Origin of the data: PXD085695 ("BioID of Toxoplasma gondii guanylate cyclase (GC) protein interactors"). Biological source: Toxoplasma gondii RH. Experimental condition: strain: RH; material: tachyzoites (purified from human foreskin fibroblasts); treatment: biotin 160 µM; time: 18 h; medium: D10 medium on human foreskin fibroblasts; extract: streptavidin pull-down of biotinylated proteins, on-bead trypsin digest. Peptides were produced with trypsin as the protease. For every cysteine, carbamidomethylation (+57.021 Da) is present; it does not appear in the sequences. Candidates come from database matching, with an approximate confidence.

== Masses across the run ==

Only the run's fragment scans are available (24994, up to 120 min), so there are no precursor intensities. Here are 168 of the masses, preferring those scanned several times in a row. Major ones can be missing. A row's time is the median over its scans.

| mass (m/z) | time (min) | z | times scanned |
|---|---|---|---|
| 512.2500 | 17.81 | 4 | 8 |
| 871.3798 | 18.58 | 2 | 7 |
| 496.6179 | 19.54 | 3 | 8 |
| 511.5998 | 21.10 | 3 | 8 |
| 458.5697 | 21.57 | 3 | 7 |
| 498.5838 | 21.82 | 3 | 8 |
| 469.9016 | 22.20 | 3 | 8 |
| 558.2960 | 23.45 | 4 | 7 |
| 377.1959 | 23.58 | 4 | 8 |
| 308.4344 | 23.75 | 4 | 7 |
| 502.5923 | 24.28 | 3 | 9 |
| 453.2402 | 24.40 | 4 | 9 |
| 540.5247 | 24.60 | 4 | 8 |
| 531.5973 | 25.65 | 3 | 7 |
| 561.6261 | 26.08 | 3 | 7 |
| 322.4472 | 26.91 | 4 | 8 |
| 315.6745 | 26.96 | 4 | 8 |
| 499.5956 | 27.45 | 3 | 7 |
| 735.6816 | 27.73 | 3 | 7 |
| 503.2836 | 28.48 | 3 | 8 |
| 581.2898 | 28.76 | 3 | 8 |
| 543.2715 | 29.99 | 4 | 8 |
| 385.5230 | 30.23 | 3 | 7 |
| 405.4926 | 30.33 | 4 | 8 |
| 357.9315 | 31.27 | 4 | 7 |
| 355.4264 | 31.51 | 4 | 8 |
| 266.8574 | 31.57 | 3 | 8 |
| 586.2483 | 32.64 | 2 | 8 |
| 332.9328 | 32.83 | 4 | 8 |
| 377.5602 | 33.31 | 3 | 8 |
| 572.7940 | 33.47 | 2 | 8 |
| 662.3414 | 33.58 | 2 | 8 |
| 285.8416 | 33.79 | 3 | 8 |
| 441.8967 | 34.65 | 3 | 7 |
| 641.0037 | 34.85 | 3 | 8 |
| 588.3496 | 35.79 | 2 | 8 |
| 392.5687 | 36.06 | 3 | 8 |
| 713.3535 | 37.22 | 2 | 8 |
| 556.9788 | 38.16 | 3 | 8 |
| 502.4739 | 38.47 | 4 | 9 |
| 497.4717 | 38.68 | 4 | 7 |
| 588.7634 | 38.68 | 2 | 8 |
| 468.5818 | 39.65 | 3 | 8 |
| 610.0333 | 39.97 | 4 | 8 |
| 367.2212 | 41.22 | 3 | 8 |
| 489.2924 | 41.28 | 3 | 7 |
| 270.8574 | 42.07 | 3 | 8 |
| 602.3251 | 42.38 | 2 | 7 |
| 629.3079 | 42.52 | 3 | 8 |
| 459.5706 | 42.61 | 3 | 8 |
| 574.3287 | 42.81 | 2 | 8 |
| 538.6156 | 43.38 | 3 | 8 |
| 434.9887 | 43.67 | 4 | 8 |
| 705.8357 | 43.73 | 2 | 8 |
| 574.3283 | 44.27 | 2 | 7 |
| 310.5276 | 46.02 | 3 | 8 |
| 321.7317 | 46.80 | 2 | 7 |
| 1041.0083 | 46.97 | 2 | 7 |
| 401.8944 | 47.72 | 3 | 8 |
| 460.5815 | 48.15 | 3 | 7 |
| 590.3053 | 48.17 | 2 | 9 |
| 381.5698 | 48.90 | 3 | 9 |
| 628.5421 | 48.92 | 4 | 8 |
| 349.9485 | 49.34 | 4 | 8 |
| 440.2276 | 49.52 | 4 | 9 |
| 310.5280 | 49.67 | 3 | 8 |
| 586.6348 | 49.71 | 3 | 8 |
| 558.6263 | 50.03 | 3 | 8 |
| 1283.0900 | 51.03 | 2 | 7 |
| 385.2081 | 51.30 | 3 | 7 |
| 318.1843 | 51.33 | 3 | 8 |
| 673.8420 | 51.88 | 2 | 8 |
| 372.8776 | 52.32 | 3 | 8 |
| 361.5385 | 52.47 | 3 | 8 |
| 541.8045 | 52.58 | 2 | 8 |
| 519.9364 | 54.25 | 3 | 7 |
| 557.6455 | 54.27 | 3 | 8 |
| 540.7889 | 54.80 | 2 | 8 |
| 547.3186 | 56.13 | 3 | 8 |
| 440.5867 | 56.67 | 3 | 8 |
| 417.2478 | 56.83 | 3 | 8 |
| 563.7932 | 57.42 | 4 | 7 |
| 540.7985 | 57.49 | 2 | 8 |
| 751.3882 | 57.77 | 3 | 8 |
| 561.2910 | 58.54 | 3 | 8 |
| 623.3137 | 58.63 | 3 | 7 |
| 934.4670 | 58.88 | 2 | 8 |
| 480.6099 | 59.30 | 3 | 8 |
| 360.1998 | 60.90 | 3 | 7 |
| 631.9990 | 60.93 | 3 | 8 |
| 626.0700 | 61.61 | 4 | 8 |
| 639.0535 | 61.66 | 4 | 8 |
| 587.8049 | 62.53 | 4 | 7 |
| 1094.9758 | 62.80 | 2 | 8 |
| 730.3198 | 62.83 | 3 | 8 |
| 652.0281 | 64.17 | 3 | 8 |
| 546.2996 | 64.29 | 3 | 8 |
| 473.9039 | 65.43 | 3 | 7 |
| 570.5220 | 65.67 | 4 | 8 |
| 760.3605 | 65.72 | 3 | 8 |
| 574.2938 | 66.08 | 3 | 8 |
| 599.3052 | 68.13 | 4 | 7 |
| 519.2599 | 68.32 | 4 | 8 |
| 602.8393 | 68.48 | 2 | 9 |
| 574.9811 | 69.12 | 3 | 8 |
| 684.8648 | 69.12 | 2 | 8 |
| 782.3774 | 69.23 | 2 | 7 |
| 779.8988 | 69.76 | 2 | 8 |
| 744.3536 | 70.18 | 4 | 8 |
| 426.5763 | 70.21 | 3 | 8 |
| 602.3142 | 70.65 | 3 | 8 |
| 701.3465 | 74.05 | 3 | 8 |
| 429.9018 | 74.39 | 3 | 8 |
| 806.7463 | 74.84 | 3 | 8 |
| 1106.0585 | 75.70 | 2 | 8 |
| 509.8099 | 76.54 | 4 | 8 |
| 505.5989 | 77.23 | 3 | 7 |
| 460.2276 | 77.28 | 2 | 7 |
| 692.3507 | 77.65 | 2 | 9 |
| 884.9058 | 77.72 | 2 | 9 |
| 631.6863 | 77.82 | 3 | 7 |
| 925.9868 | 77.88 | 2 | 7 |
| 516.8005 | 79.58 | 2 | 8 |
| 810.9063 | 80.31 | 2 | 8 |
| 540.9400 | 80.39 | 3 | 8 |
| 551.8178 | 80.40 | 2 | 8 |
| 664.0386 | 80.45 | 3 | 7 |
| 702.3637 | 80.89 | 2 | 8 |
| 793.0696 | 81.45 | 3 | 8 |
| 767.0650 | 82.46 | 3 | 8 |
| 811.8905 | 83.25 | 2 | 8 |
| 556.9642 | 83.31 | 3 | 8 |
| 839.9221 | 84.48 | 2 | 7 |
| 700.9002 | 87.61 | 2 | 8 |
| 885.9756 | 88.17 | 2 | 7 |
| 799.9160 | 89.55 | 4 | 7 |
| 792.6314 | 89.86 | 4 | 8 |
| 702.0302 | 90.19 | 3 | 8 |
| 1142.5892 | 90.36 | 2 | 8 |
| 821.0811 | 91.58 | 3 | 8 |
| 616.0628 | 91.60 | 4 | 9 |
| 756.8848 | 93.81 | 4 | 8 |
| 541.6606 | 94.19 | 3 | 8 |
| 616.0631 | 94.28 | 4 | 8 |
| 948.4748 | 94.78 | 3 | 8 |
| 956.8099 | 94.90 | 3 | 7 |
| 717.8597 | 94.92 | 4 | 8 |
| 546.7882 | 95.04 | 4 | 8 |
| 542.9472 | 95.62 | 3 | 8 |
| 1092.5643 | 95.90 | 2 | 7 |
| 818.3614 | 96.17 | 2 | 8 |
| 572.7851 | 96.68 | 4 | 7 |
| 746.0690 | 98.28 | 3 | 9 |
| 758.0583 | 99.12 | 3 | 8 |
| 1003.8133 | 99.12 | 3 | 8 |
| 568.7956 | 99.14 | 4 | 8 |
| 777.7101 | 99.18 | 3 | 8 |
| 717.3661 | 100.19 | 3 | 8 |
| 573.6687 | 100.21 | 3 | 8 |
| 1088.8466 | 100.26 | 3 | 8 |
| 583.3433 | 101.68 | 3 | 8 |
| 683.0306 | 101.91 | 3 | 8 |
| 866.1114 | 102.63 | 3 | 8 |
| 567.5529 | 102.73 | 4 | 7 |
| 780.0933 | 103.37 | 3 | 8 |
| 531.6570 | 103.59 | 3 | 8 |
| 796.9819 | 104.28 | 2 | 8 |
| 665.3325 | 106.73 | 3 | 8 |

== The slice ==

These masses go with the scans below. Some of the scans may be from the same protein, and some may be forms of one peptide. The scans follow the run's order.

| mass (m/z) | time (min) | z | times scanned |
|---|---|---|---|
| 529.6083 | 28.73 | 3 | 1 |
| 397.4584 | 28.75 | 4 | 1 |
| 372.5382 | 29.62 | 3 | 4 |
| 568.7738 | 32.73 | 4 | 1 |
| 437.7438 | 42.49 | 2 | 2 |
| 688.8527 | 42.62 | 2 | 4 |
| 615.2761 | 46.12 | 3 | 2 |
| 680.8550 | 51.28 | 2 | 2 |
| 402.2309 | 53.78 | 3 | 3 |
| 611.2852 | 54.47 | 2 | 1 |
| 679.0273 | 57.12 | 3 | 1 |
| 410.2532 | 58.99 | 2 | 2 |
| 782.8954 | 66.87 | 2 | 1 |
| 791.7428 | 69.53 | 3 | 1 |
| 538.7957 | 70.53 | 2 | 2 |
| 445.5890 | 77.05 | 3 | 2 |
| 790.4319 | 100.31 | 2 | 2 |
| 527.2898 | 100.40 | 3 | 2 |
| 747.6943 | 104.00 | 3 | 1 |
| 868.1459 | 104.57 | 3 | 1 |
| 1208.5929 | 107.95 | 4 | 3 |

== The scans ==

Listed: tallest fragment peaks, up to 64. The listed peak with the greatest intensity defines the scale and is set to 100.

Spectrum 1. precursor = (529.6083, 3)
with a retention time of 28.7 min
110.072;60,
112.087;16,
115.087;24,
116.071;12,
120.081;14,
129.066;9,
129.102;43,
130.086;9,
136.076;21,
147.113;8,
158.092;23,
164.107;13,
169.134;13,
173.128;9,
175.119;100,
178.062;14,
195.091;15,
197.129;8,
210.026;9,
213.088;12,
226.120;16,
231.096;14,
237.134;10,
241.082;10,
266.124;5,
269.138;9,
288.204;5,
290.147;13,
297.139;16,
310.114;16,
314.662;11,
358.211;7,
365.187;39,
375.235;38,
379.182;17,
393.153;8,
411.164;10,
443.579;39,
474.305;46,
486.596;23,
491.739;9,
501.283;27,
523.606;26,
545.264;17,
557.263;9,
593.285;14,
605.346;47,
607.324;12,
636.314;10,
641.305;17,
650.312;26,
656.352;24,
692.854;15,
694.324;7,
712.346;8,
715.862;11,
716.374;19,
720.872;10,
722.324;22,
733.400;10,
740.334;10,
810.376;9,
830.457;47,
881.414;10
What each peak is:
112.087: R-NH3 immonium
158.092: y1-NH3
175.119: y1
226.120: internal-PQ
231.096: a2
241.082: b2-H2O
288.204: y2
314.662: b5 2+
358.211: y3-NH3
375.235: y3
379.182: b6 2+
443.579: y11 3+
474.305: y4
486.596: y12 3+
491.739: b8 2+
523.606: precursor-H2O 3+
557.263: b9 2+
605.346: y5
641.305: b11-H2O 2+
650.312: b11 2+
656.352: y11-NH3 2+
716.374: y6-NH3
720.872: y12-NH3 2+
733.400: y6
740.334: b6-NH3
830.457: y7
Proposed sequence: EEGRREPQMVSLR
Estimated probability: 0.99
Other candidates: n/a
From: Rhoptry kinase family protein ROP39 (BN1205_072800, V4Z9F7)

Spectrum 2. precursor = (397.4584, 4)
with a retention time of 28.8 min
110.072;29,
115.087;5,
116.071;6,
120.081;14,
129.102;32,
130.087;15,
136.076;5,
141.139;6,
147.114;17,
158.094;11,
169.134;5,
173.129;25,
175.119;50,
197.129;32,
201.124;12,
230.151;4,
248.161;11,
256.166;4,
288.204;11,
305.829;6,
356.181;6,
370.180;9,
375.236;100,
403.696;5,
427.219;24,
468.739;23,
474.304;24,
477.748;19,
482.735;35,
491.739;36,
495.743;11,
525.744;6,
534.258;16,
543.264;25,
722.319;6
The same neutral mass as scan 1, in a different charge state and at about the same time. Recurring here: scan 1's b8 2+, y1, y2, y3 and y4.
What each peak is:
158.094: y1-NH3
173.129: internal-SL-CO
175.119: y1
201.124: internal-SL
288.204: y2
370.180: b6-H2O 2+
375.236: y3
474.304: y4
482.735: b8-H2O 2+
491.739: b8 2+
543.264: internal-PQMVS
Proposed sequence: EEGRREPQMVSLR
Estimated probability: 0.90
Other candidates: n/a
From: Rhoptry kinase family protein ROP39 (BN1205_072800, V4Z9F7)

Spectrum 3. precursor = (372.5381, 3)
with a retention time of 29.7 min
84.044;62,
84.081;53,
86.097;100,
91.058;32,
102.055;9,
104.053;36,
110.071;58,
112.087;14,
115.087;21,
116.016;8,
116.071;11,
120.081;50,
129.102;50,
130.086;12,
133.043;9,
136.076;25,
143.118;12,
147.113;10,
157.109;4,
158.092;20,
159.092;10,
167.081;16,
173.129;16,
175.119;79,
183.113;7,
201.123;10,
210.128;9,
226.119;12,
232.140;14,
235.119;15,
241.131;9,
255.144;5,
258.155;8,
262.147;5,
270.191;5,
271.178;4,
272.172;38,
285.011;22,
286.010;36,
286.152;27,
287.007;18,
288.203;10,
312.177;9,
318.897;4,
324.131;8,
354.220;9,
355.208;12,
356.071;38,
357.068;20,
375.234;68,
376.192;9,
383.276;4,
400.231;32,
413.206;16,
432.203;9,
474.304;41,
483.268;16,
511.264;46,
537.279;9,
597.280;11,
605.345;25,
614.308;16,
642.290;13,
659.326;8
Compared with scan 1, the neutral mass is about 471.21 Da lighter. Recurring here: that scan's y1, y2, y3, y4 and y5.
What each peak is:
84.044: E-H2O immonium
86.097: L/I immonium
102.055: E immonium
104.053: M immonium
112.087: R-NH3 immonium
157.109: y1-H2O
158.092: y1-NH3
175.119: y1
258.155: a2
270.191: y2-H2O
271.178: y2-NH3
286.152: b2
288.203: y2
355.208: a3
375.234: y3
474.304: y4
483.268: a4
511.264: b4
605.345: y5
Proposed sequence: REPQMVSLR
Estimated probability: 0.99
Other candidates: n/a
From: Rhoptry kinase family protein ROP39 (BN1205_072800, V4Z9F7)

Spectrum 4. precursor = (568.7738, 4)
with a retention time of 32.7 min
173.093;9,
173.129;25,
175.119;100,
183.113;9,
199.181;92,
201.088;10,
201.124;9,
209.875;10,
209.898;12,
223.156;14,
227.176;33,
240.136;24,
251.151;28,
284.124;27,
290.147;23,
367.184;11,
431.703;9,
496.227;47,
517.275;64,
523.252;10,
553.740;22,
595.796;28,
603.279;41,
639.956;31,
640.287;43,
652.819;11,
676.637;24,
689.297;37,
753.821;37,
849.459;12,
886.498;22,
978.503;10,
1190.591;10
What each peak is:
173.093: internal-EA-CO
175.119: y1
199.181: a2
201.088: internal-EA
227.176: b2
284.124: internal-PGE
290.147: y2
367.184: y6 2+
431.703: y7 2+
496.227: y8 2+
553.740: y9 2+
603.279: y10 2+
639.956: y17 3+
640.287: y17 3+ iso1
689.297: y12 2+
753.821: y13 2+
Proposed sequence: LLQPGEKEGDVDEEASREDR
Estimated probability: 0.99
Other candidates: n/a
From: High-temperature-induced dauer-formation protein (TGRH88_041970, A0A7J6K0Z7)
Probably mixed in: VTAENPDEGFKPTSGR [z=3] - b2 201.124, y5 517.275, y8 849.459, y9 978.503, y11 1190.591

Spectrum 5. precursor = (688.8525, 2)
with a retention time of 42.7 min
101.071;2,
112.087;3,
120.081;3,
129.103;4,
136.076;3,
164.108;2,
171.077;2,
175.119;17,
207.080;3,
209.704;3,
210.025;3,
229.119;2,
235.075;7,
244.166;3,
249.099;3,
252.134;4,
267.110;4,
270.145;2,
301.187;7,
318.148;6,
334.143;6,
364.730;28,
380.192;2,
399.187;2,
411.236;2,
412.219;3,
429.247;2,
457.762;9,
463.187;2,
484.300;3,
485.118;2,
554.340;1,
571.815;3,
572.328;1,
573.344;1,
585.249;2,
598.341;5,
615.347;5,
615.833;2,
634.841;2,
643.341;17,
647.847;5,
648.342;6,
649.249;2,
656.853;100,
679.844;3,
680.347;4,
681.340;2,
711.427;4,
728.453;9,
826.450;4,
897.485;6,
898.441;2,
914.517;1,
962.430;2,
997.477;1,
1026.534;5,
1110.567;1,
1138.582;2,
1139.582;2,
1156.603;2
What each peak is:
112.087: R-NH3 immonium
171.077: b2-CH4SO
175.119: y1
207.080: a2
235.075: b2
270.145: b3-CH4SO
334.143: b3
364.730: y6 2+
399.187: b4-CH4SO
457.762: y8 2+
463.187: b4
484.300: y4-NH3
571.815: y10 2+
585.249: b6-CH4SO
598.341: y5-NH3
649.249: b6
656.853: precursor-CH4SO 2+
679.844: precursor-H2O 2+
680.347: precursor-H2O 2+ iso1
711.427: y6-NH3
728.453: y6
826.450: y7-NH3
897.485: y8-NH3
914.517: y8
1026.534: y9-NH3
1138.582: b11-CH4SO
1139.582: b11-CH4SO iso1
Proposed sequence: M[Oxidation]SVEADINGLRR
Estimated probability: 0.90
Other candidates: n/a

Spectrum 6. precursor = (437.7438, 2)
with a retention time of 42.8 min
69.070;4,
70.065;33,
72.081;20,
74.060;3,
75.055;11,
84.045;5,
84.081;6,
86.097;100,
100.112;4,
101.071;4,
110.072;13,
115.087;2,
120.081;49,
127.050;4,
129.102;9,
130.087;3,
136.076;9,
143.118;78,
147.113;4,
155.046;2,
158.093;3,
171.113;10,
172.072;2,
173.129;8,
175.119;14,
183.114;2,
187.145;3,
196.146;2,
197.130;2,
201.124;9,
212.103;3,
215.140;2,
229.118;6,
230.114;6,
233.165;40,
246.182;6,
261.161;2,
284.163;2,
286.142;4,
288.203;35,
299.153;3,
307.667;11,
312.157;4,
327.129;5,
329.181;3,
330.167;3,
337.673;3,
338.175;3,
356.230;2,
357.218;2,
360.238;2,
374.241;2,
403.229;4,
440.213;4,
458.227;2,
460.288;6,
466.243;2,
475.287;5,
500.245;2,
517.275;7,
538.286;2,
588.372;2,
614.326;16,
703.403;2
What each peak is:
70.065: P immonium
86.097: L/I immonium
120.081: F immonium
158.093: y1-NH3
175.119: y1
201.124: internal-DL-CO
212.103: internal-PN
229.118: internal-DL
233.165: a2
261.161: b2
288.203: y2
299.153: y5-NH3 2+
307.667: y5 2+
327.129: internal-PND
403.229: y3
440.213: internal-IPND
500.245: y4-NH3
517.275: y4
614.326: y5
Proposed sequence: FIPNDLR
Estimated probability: 0.95
Other candidates: n/a
From: Ribosomal protein RPL35 (TGVEG_250810, B9PRF5)
Probably mixed in: GIDLTQVK [z=2] - y1 147.113, b2 171.113, y2 246.182, b3 286.142, y3 374.241, y4 475.287, y5 588.372, y6 703.403

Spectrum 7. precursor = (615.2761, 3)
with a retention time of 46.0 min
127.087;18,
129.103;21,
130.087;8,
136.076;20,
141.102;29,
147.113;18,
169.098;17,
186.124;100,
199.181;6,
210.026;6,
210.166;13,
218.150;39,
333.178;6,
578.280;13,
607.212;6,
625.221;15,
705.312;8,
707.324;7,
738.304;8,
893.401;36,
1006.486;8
What each peak is:
129.103: y1-H2O
130.087: y1-NH3
147.113: y1
186.124: a2
218.150: y2
333.178: y3
578.280: y6
707.324: y7
893.401: y8
1006.486: y9
Proposed sequence: NVEDDQHIWESSADAK
Estimated probability: 0.90
Other candidates: n/a
From: Heat shock protein 90, putative (BN1205_104350, B9QJS4)

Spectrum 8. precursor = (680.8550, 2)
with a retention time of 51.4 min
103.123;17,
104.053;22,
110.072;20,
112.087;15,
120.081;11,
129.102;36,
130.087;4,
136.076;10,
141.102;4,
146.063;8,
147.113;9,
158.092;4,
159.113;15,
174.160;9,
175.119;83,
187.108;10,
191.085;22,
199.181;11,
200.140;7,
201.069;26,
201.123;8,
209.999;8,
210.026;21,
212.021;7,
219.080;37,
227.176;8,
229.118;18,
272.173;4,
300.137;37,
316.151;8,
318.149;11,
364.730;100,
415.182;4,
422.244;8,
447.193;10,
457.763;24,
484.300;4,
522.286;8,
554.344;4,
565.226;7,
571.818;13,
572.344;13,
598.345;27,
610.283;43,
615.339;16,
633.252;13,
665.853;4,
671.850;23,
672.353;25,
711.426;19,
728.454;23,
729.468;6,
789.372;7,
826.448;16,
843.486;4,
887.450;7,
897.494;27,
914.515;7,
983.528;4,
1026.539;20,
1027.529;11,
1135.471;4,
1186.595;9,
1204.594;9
Against scan 5, the neutral mass is about 15.99 Da lighter. Shared peaks include scan 5's y1, y6, y6 2+, y8, y8 2+ and y10 2+. Shifted by that mass: scan 5's b2 to 219.080, b3 to 318.149, b4 to 447.193, b6 to 633.252.
What each peak is:
104.053: M immonium
112.087: R-NH3 immonium
158.092: y1-NH3
159.113: internal-SV-CO
175.119: y1
187.108: internal-SV
191.085: a2
201.069: b2-H2O
201.123: internal-VE-CO
219.080: b2
229.118: internal-VE
300.137: b3-H2O
316.151: internal-SVE
318.149: b3
364.730: y6 2+
415.182: internal-VEAD
422.244: y7 2+
447.193: b4
457.763: y8 2+
484.300: y4-NH3
522.286: y9 2+
571.818: y10 2+
598.345: y5-NH3
615.339: y11 2+
633.252: b6
671.850: precursor-H2O 2+
672.353: precursor-H2O 2+ iso1
711.426: y6-NH3
728.454: y6
826.448: y7-NH3
843.486: y7
897.494: y8-NH3
914.515: y8
1026.539: y9-NH3
1186.595: b11
Proposed sequence: MSVEADINGLRR
Estimated probability: 0.99
Other candidates: n/a

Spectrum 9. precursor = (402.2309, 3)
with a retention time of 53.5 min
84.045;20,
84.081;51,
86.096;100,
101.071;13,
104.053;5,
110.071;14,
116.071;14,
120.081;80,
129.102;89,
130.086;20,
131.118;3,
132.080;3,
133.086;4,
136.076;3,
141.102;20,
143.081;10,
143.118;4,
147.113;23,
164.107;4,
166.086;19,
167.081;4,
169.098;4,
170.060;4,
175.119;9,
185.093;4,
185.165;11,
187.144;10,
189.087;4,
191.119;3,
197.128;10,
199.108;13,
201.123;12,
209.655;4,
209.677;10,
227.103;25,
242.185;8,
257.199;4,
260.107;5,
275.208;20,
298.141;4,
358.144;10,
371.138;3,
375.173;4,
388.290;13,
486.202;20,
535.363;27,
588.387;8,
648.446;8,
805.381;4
What each peak is:
84.045: E-H2O immonium
84.081: K-NH3 immonium
86.096: L/I immonium
101.071: Q immonium
104.053: M immonium
120.081: F immonium
129.102: y1-H2O
130.086: y1-NH3
141.102: a2
147.113: y1
169.098: b2
199.108: internal-PE-CO
227.103: internal-PE
242.185: internal-LK
257.199: y2-H2O
260.107: internal-MQ
275.208: y2
298.141: b3
358.144: internal-PEM
388.290: y3
486.202: internal-PEMQ
535.363: y4
648.446: y5
Proposed sequence: APEMQIFLKK
Estimated probability: 0.99
Other candidates: n/a
From: Heat shock protein 90, putative (BN1205_104350, B9QJS4)

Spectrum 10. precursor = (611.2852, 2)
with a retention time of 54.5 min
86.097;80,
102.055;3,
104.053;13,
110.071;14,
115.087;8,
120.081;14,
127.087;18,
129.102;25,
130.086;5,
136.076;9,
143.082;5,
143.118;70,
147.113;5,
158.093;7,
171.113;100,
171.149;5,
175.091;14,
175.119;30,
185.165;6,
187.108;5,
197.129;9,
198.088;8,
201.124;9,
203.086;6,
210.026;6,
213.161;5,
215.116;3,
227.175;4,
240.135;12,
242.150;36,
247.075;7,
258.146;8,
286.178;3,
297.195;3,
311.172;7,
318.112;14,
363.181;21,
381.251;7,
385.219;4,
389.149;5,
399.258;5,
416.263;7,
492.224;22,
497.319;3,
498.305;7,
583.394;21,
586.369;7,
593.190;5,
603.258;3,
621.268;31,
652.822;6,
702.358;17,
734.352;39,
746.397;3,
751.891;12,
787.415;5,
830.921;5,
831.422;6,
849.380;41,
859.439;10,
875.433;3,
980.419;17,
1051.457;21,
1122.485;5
What each peak is:
86.097: L/I immonium
102.055: E immonium
104.053: M immonium
115.087: internal-AA-CO
143.082: internal-AA
143.118: a2
158.093: y1-NH3
171.113: b2
175.091: internal-AM-CO
175.119: y1
203.086: internal-AM
242.150: b3
247.075: internal-MD
318.112: internal-AMD
363.181: y3
389.149: internal-AAMD
492.224: y4
603.258: y5-H2O
621.268: y5
734.352: y6
849.380: y7
980.419: y8
1051.457: y9
1122.485: y10
Proposed sequence: VAAMDIEEGMR
Estimated probability: 0.99
Other candidates: n/a
From: 26S proteasome regulatory subunit 7, putative (BN1205_028150, B6KRJ2)
Probably mixed in: LGSAVVTRGDECGLALGR [z=3] - b3 258.146, y4 416.263, y6 586.369, y7 746.397

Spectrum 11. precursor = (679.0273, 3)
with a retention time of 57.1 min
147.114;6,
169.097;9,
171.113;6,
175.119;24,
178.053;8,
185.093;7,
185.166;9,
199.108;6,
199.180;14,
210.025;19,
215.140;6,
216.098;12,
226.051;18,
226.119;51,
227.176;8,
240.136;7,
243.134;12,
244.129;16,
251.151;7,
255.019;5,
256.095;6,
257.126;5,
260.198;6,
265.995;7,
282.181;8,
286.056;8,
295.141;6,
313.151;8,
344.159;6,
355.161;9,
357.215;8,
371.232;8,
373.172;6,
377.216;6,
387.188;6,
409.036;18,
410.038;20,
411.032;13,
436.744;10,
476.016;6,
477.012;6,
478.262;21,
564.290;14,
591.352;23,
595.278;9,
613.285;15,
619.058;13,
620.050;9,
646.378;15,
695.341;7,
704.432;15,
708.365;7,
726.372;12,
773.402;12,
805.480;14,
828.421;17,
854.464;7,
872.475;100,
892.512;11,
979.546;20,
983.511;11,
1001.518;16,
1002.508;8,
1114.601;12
What each peak is:
169.097: b2-H2O
175.119: y1
377.216: y3
478.262: y4
591.352: y5
704.432: y6
805.480: y7
892.512: y8
979.546: y9
Proposed sequence: VSQQSITPSQSSTLLTTTR
Estimated probability: 0.90
Other candidates: n/a
From: High-temperature-induced dauer-formation protein (TGRH88_041970, A0A7J6K0Z7)

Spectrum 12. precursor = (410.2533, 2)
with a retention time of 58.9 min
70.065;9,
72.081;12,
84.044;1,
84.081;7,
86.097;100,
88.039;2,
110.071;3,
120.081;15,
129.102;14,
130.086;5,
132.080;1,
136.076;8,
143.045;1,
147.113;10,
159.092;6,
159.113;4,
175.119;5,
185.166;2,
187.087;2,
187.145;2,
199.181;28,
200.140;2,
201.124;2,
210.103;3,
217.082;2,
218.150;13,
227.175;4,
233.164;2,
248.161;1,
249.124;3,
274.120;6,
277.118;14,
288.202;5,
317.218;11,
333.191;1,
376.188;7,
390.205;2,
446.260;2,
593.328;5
What each peak is:
72.081: V immonium
84.044: E-H2O immonium
84.081: K-NH3 immonium
86.097: L/I immonium
120.081: F immonium
129.102: y1-H2O
130.086: y1-NH3
147.113: y1
199.181: a2
200.140: y2-H2O
201.124: y2-NH3
218.150: y2
227.175: b2
249.124: internal-FE-CO
277.118: internal-FE
317.218: y3
376.188: internal-FEV
390.205: internal-LFE
446.260: y4
593.328: y5
Proposed sequence: LLFEVAK
Estimated probability: 0.99
Other candidates: n/a
From: Heat shock protein 90, putative (BN1205_104350, B9QJS4)

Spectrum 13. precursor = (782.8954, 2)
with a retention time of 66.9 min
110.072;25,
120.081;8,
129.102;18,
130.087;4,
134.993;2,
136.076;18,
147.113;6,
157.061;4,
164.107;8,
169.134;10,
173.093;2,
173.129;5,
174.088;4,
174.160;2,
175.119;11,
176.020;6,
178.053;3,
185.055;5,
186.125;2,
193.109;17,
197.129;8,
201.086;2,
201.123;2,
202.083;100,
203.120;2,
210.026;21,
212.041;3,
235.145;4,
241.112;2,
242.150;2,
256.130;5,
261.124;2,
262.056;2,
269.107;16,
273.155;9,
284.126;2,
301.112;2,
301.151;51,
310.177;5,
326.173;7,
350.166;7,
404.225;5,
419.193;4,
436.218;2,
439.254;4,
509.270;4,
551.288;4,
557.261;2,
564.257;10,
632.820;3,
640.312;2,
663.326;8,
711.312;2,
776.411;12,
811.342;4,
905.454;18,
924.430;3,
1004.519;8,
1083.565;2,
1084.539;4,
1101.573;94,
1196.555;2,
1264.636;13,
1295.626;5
What each peak is:
136.076: Y immonium
169.134: internal-PV-CO
174.088: a2
175.119: y1
185.055: b2-NH3
197.129: internal-PV
202.083: b2
261.124: internal-YP
273.155: a3
284.126: b3-NH3
301.151: b3
326.173: internal-PVE
404.225: y3
439.254: internal-PVEL
551.288: y9 2+
564.257: y4
632.820: y10 2+
663.326: y5
776.411: y6
905.454: y7
1004.519: y8
1083.565: y9-H2O
1084.539: y9-NH3
1101.573: y9
1264.636: y10
Proposed sequence: SNVYPVELVCQTR
Estimated probability: 0.99
Other candidates: n/a
From: Serine/threonine specific protein phosphatase (TGVEG_304955, A0A125YP36)
Probably mixed in: HMVDGAEALMAQYK [z=2] - y1 147.113, b2 269.107, y2 310.177, y4 509.270, y5 640.312, b8 811.342, b9 924.430, y12 1295.626

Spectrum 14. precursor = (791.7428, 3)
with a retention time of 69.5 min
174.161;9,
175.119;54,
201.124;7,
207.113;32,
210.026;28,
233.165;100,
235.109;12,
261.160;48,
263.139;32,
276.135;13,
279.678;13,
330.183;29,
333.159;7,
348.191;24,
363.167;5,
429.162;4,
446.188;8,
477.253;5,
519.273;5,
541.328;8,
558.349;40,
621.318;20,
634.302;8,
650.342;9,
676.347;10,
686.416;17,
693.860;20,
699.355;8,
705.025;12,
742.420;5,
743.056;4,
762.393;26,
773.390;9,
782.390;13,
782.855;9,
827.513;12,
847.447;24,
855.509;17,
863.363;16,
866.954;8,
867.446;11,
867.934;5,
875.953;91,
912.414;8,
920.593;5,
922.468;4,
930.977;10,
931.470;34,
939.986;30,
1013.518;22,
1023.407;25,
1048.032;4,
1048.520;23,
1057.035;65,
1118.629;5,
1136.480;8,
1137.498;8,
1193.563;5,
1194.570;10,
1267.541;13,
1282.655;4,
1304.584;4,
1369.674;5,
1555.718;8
What each peak is:
175.119: y1
201.124: internal-LS
207.113: internal-SF-CO
233.165: a2
235.109: internal-SF
261.160: b2
276.135: internal-FQ
279.678: y4 2+
330.183: b3-H2O
333.159: internal-FQG
348.191: b3
363.167: internal-SFQ
477.253: b4-H2O
541.328: y4-NH3
558.349: y4
650.342: y11 2+
693.860: y12 2+
705.025: y19 3+
762.393: y13 2+
782.390: y14-NH3 2+
847.447: y15 2+
866.954: y16-H2O 2+
867.446: y16-NH3 2+
875.953: y16 2+
930.977: y17-H2O 2+
931.470: y17-NH3 2+
939.986: y17 2+
1013.518: y18 2+
1048.032: y19-H2O 2+
1048.520: y19-NH3 2+
1057.035: y19 2+
1282.655: y11-NH3
Proposed sequence: FLSFQGLGHSANAQELDQVRR
Estimated probability: 0.99
Other candidates: n/a
From: Phospholipase/carboxylesterase (TGVEG_228290, V5BB34)

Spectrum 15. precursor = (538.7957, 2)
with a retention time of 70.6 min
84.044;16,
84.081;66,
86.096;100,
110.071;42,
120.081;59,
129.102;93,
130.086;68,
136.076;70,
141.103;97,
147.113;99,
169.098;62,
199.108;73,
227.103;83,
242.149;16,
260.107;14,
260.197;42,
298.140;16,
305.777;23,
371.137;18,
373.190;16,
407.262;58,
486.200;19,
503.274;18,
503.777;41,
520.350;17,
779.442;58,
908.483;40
Relative to scan 9, the neutral mass is about 128.09 Da lighter. Recurring here: scan 9's b2, b3 and y1. Shifted by that mass: scan 9's y3 to 260.197 (y2 here), y4 to 407.262 (y3 here), y5 to 520.350 (y4 here).
What each peak is:
84.044: E-H2O immonium
84.081: K-NH3 immonium
86.096: L/I immonium
120.081: F immonium
129.102: y1-H2O
130.086: y1-NH3
141.103: a2
147.113: y1
169.098: b2
199.108: internal-PE-CO
227.103: internal-PE
242.149: internal-QI
260.107: internal-MQ
260.197: y2
298.140: b3
373.190: internal-MQI
407.262: y3
486.200: internal-PEMQ
503.274: y8 2+
520.350: y4
779.442: y6
908.483: y7
Proposed sequence: APEMQIFLK
Estimated probability: 0.99
Other candidates: n/a
From: Heat shock protein 90, putative (BN1205_104350, B9QJS4)

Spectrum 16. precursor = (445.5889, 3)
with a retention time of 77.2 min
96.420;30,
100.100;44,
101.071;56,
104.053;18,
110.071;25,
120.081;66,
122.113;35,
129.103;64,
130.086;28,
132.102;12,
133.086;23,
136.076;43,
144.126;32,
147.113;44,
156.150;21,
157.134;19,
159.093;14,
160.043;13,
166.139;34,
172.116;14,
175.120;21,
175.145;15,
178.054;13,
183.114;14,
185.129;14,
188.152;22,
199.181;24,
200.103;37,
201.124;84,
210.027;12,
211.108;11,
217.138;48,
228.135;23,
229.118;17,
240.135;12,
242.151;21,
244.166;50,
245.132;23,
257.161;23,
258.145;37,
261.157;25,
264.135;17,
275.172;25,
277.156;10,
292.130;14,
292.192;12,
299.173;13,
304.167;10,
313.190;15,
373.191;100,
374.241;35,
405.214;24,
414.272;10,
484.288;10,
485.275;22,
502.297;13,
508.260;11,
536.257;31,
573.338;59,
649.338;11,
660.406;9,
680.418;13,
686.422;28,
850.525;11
What each peak is:
101.071: Q immonium
104.053: M immonium
129.103: y1-H2O
130.086: y1-NH3
136.076: Y immonium
147.113: y1
217.138: a2
245.132: b2
257.161: y2-H2O
258.145: y2-NH3
275.172: y2
299.173: internal-AQV
313.190: internal-LAQ
373.191: b3
374.241: y3
405.214: internal-IQY
484.288: y4-H2O
485.275: y4-NH3
502.297: y4
508.260: a4
536.257: b4
573.338: y5
649.338: b5
686.422: y6
Proposed sequence: MIQYLLAQVQK
Estimated probability: 0.99
Other candidates: n/a
From: Heat shock protein 90, putative (BN1205_104350, B9QJS4)

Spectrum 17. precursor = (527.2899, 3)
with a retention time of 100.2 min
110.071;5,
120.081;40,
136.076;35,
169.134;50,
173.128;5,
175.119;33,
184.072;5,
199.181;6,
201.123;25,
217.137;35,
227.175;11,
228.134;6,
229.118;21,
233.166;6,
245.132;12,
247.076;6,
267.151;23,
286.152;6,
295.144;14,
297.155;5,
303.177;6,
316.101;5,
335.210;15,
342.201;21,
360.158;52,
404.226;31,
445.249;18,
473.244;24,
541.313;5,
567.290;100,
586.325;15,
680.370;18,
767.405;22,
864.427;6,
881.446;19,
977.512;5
What each peak is:
136.076: Y immonium
173.128: internal-SL-CO
175.119: y1
199.181: internal-II-CO
201.123: internal-SL
217.137: a2
227.175: internal-II
228.134: internal-IN
229.118: internal-DI
245.132: b2
247.076: internal-MD
286.152: y2-NH3
303.177: y2
342.201: internal-DII
360.158: b3
404.226: y3
445.249: a4
473.244: b4
567.290: y4
586.325: b5
680.370: y5
767.405: y6
864.427: y7-NH3
881.446: y7
977.512: y8-NH3
Proposed sequence: LMDIIINSLYTQR
Estimated probability: 0.99
Other candidates: n/a
From: Heat shock protein 90, putative (BN1205_104350, B9QJS4)

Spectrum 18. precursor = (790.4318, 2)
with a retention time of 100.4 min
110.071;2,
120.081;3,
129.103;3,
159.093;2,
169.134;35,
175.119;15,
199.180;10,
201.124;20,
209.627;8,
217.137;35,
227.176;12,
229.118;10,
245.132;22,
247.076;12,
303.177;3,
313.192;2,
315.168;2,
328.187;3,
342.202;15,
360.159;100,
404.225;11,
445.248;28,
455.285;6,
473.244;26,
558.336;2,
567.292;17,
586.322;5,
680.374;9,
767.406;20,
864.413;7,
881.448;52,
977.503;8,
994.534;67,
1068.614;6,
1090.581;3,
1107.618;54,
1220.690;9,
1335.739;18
The same neutral mass as scan 17, in a different charge state and at about the same time. Shared peaks include that scan's b5, y1, y2, y3, y4, y5, y6 and y7.
What each peak is:
175.119: y1
199.180: internal-II-CO
201.124: internal-SL
217.137: a2
227.176: internal-II
229.118: internal-DI
245.132: b2
247.076: internal-MD
303.177: y2
315.168: internal-INS
342.202: internal-DII
360.159: b3
404.225: y3
445.248: a4
455.285: internal-DIII
473.244: b4
558.336: a5
567.292: y4
586.322: b5
680.374: y5
767.406: y6
881.448: y7
977.503: y8-NH3
994.534: y8
1090.581: y9-NH3
1107.618: y9
1220.690: y10
1335.739: y11
Proposed sequence: LMDIIINSLYTQR
Estimated probability: 0.99
Other candidates: n/a
From: Heat shock protein 90, putative (BN1205_104350, B9QJS4)

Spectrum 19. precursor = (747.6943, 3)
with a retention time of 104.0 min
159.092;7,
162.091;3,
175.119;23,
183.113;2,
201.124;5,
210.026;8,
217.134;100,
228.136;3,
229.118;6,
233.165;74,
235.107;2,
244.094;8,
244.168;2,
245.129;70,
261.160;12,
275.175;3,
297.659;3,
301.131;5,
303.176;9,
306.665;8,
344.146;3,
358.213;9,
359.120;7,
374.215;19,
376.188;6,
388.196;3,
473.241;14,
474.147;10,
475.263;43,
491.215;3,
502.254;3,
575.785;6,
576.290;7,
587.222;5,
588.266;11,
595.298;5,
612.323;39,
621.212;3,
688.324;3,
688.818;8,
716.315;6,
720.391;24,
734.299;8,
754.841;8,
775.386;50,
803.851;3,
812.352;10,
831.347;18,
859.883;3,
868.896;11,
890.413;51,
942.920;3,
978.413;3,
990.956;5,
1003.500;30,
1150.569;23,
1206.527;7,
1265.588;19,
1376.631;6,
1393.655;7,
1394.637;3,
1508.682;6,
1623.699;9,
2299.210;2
What each peak is:
175.119: y1
201.124: internal-ID-CO
217.134: internal-PF-CO
229.118: internal-ID
233.165: a2
244.094: internal-DQ
245.129: internal-PF
261.160: b2
297.659: y5-H2O 2+
301.131: internal-YH
303.176: y2
306.665: y5 2+
344.146: internal-IDD
358.213: b3
359.120: internal-DDQ
374.215: y3
376.188: internal-FID
388.196: y6 2+
473.241: internal-PFID
474.147: internal-DDQD
475.263: y4
491.215: internal-FIDD
502.254: y8 2+
575.785: y9 2+
576.290: y9 2+ iso1
588.266: internal-PFIDD
595.298: y5-NH3
612.323: y5
688.324: y11-H2O 2+
688.818: y11-NH3 2+
754.841: y12 2+
775.386: y6
803.851: y13-NH3 2+
812.352: y13 2+
859.883: y14-H2O 2+
868.896: y14 2+
890.413: y7
990.956: y16 2+
1003.500: y8
1150.569: y9
1265.588: y10
1376.631: y11-NH3
1393.655: y11
1508.682: y12
1623.699: y13
Proposed sequence: FIPFIDDQDFLDYHTAQR
Estimated probability: 0.99
Other candidates: n/a
From: Serine/threonine specific protein phosphatase (TGVEG_304955, A0A125YP36)

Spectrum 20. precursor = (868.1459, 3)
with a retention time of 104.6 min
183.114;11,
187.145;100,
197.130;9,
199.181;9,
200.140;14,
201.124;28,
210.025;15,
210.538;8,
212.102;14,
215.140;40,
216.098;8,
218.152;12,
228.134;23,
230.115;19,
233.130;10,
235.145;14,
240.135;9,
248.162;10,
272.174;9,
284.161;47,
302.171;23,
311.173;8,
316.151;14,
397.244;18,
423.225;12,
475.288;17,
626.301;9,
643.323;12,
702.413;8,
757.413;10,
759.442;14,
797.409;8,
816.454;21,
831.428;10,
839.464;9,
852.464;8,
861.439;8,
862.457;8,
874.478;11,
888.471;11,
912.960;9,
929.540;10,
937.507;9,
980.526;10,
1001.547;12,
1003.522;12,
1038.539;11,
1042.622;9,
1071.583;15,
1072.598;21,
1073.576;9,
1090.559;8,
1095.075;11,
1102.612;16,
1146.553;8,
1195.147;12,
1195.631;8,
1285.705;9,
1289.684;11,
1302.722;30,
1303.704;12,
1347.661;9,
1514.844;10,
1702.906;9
What each peak is:
187.145: a2
197.130: b2-H2O
200.140: y2-H2O
201.124: y2-NH3
215.140: b2
218.152: y2
228.134: internal-IN
284.161: b3-H2O
302.171: b3
316.151: internal-IDS
397.244: b4-H2O
475.288: y5
702.413: y7
816.454: y8
862.457: precursor-NH3 3+
929.540: y9
980.526: y19 2+
1042.622: y10
1285.705: y12
1514.844: y14
1702.906: y16
Proposed sequence: TLSIIDSGIGMTKQDLINNLGTVAK
Estimated probability: 0.99
Other candidates: n/a
From: Heat shock protein 90, putative (BN1205_104350, B9QJS4)

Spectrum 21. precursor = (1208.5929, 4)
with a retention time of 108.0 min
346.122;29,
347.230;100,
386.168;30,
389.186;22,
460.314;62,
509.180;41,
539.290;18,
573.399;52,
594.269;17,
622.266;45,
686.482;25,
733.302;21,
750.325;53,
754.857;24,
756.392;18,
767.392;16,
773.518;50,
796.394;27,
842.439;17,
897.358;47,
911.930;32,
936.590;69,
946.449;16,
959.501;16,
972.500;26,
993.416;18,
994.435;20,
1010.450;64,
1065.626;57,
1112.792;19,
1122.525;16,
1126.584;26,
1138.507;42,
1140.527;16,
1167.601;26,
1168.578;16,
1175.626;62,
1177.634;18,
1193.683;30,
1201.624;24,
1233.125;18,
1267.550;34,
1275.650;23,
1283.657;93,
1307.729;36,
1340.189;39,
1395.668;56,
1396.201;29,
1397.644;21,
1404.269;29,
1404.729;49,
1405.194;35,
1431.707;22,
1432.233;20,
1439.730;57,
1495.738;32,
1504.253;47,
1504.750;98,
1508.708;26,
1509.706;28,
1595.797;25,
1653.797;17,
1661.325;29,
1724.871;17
What each peak is: none made
Proposed sequence: no reliable match

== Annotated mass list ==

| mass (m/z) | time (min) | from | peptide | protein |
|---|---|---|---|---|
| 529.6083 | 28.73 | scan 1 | EEGRREPQMVSLR | Rhoptry kinase family protein ROP39 (V4Z9F7) |
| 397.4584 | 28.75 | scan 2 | EEGRREPQMVSLR | Rhoptry kinase family protein ROP39 (V4Z9F7) |
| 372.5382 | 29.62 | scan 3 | REPQMVSLR | Rhoptry kinase family protein ROP39 (V4Z9F7) |
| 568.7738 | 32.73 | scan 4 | LLQPGEKEGDVDEEASREDR | High-temperature-induced dauer-formation protein (A0A7J6K0Z7) |
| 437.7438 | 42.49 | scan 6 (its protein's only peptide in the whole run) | FIPNDLR | Ribosomal protein RPL35 (B9PRF5) (rests on one peptide) |
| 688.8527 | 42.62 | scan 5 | M[Oxidation]SVEADINGLRR | - |
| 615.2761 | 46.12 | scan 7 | NVEDDQHIWESSADAK | Heat shock protein 90, putative (B9QJS4) |
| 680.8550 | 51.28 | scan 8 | MSVEADINGLRR | - |
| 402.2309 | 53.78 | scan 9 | APEMQIFLKK | Heat shock protein 90, putative (B9QJS4) |
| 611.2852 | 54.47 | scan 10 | VAAMDIEEGMR | 26S proteasome regulatory subunit 7, putative (B6KRJ2) |
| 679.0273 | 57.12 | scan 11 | VSQQSITPSQSSTLLTTTR | High-temperature-induced dauer-formation protein (A0A7J6K0Z7) |
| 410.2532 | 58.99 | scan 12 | LLFEVAK | Heat shock protein 90, putative (B9QJS4) |
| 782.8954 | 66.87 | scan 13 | SNVYPVELVCQTR | Serine/threonine specific protein phosphatase (A0A125YP36) |
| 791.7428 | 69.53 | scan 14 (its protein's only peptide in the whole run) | FLSFQGLGHSANAQELDQVRR | Phospholipase/carboxylesterase (V5BB34) (rests on one peptide) |
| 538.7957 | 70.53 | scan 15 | APEMQIFLK | Heat shock protein 90, putative (B9QJS4) |
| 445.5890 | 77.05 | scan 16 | MIQYLLAQVQK | Heat shock protein 90, putative (B9QJS4) |
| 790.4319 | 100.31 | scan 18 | LMDIIINSLYTQR | Heat shock protein 90, putative (B9QJS4) |
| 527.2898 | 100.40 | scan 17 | LMDIIINSLYTQR | Heat shock protein 90, putative (B9QJS4) |
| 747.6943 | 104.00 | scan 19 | FIPFIDDQDFLDYHTAQR | Serine/threonine specific protein phosphatase (A0A125YP36) |
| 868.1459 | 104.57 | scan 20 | TLSIIDSGIGMTKQDLINNLGTVAK | Heat shock protein 90, putative (B9QJS4) |
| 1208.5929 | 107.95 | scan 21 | not assigned | - |

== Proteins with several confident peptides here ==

- Scans 1, 2 and 3: 2 peptides of Rhoptry kinase family protein ROP39 (BN1205_072800, V4Z9F7). These scans cover residues 271-283 of its 588 residues.
- Scans 4 and 11: 2 peptides of High-temperature-induced dauer-formation protein (TGRH88_041970, A0A7J6K0Z7). These scans cover residues 92-110 and 175-194 of its 923 residues.
- Scans 7, 9, 12, 15, 16, 17, 18 and 20: 7 peptides of Heat shock protein 90, putative (BN1205_104350, B9QJS4). These scans cover residues 97-109, 156-180, 222-237, 600-609, 737-747 and 762-768 of its 847 residues.
- Scans 13 and 19: 2 peptides of Serine/threonine specific protein phosphatase (TGVEG_304955, A0A125YP36). These scans cover residues 2656-2668 and 2754-2771 of its 2883 residues.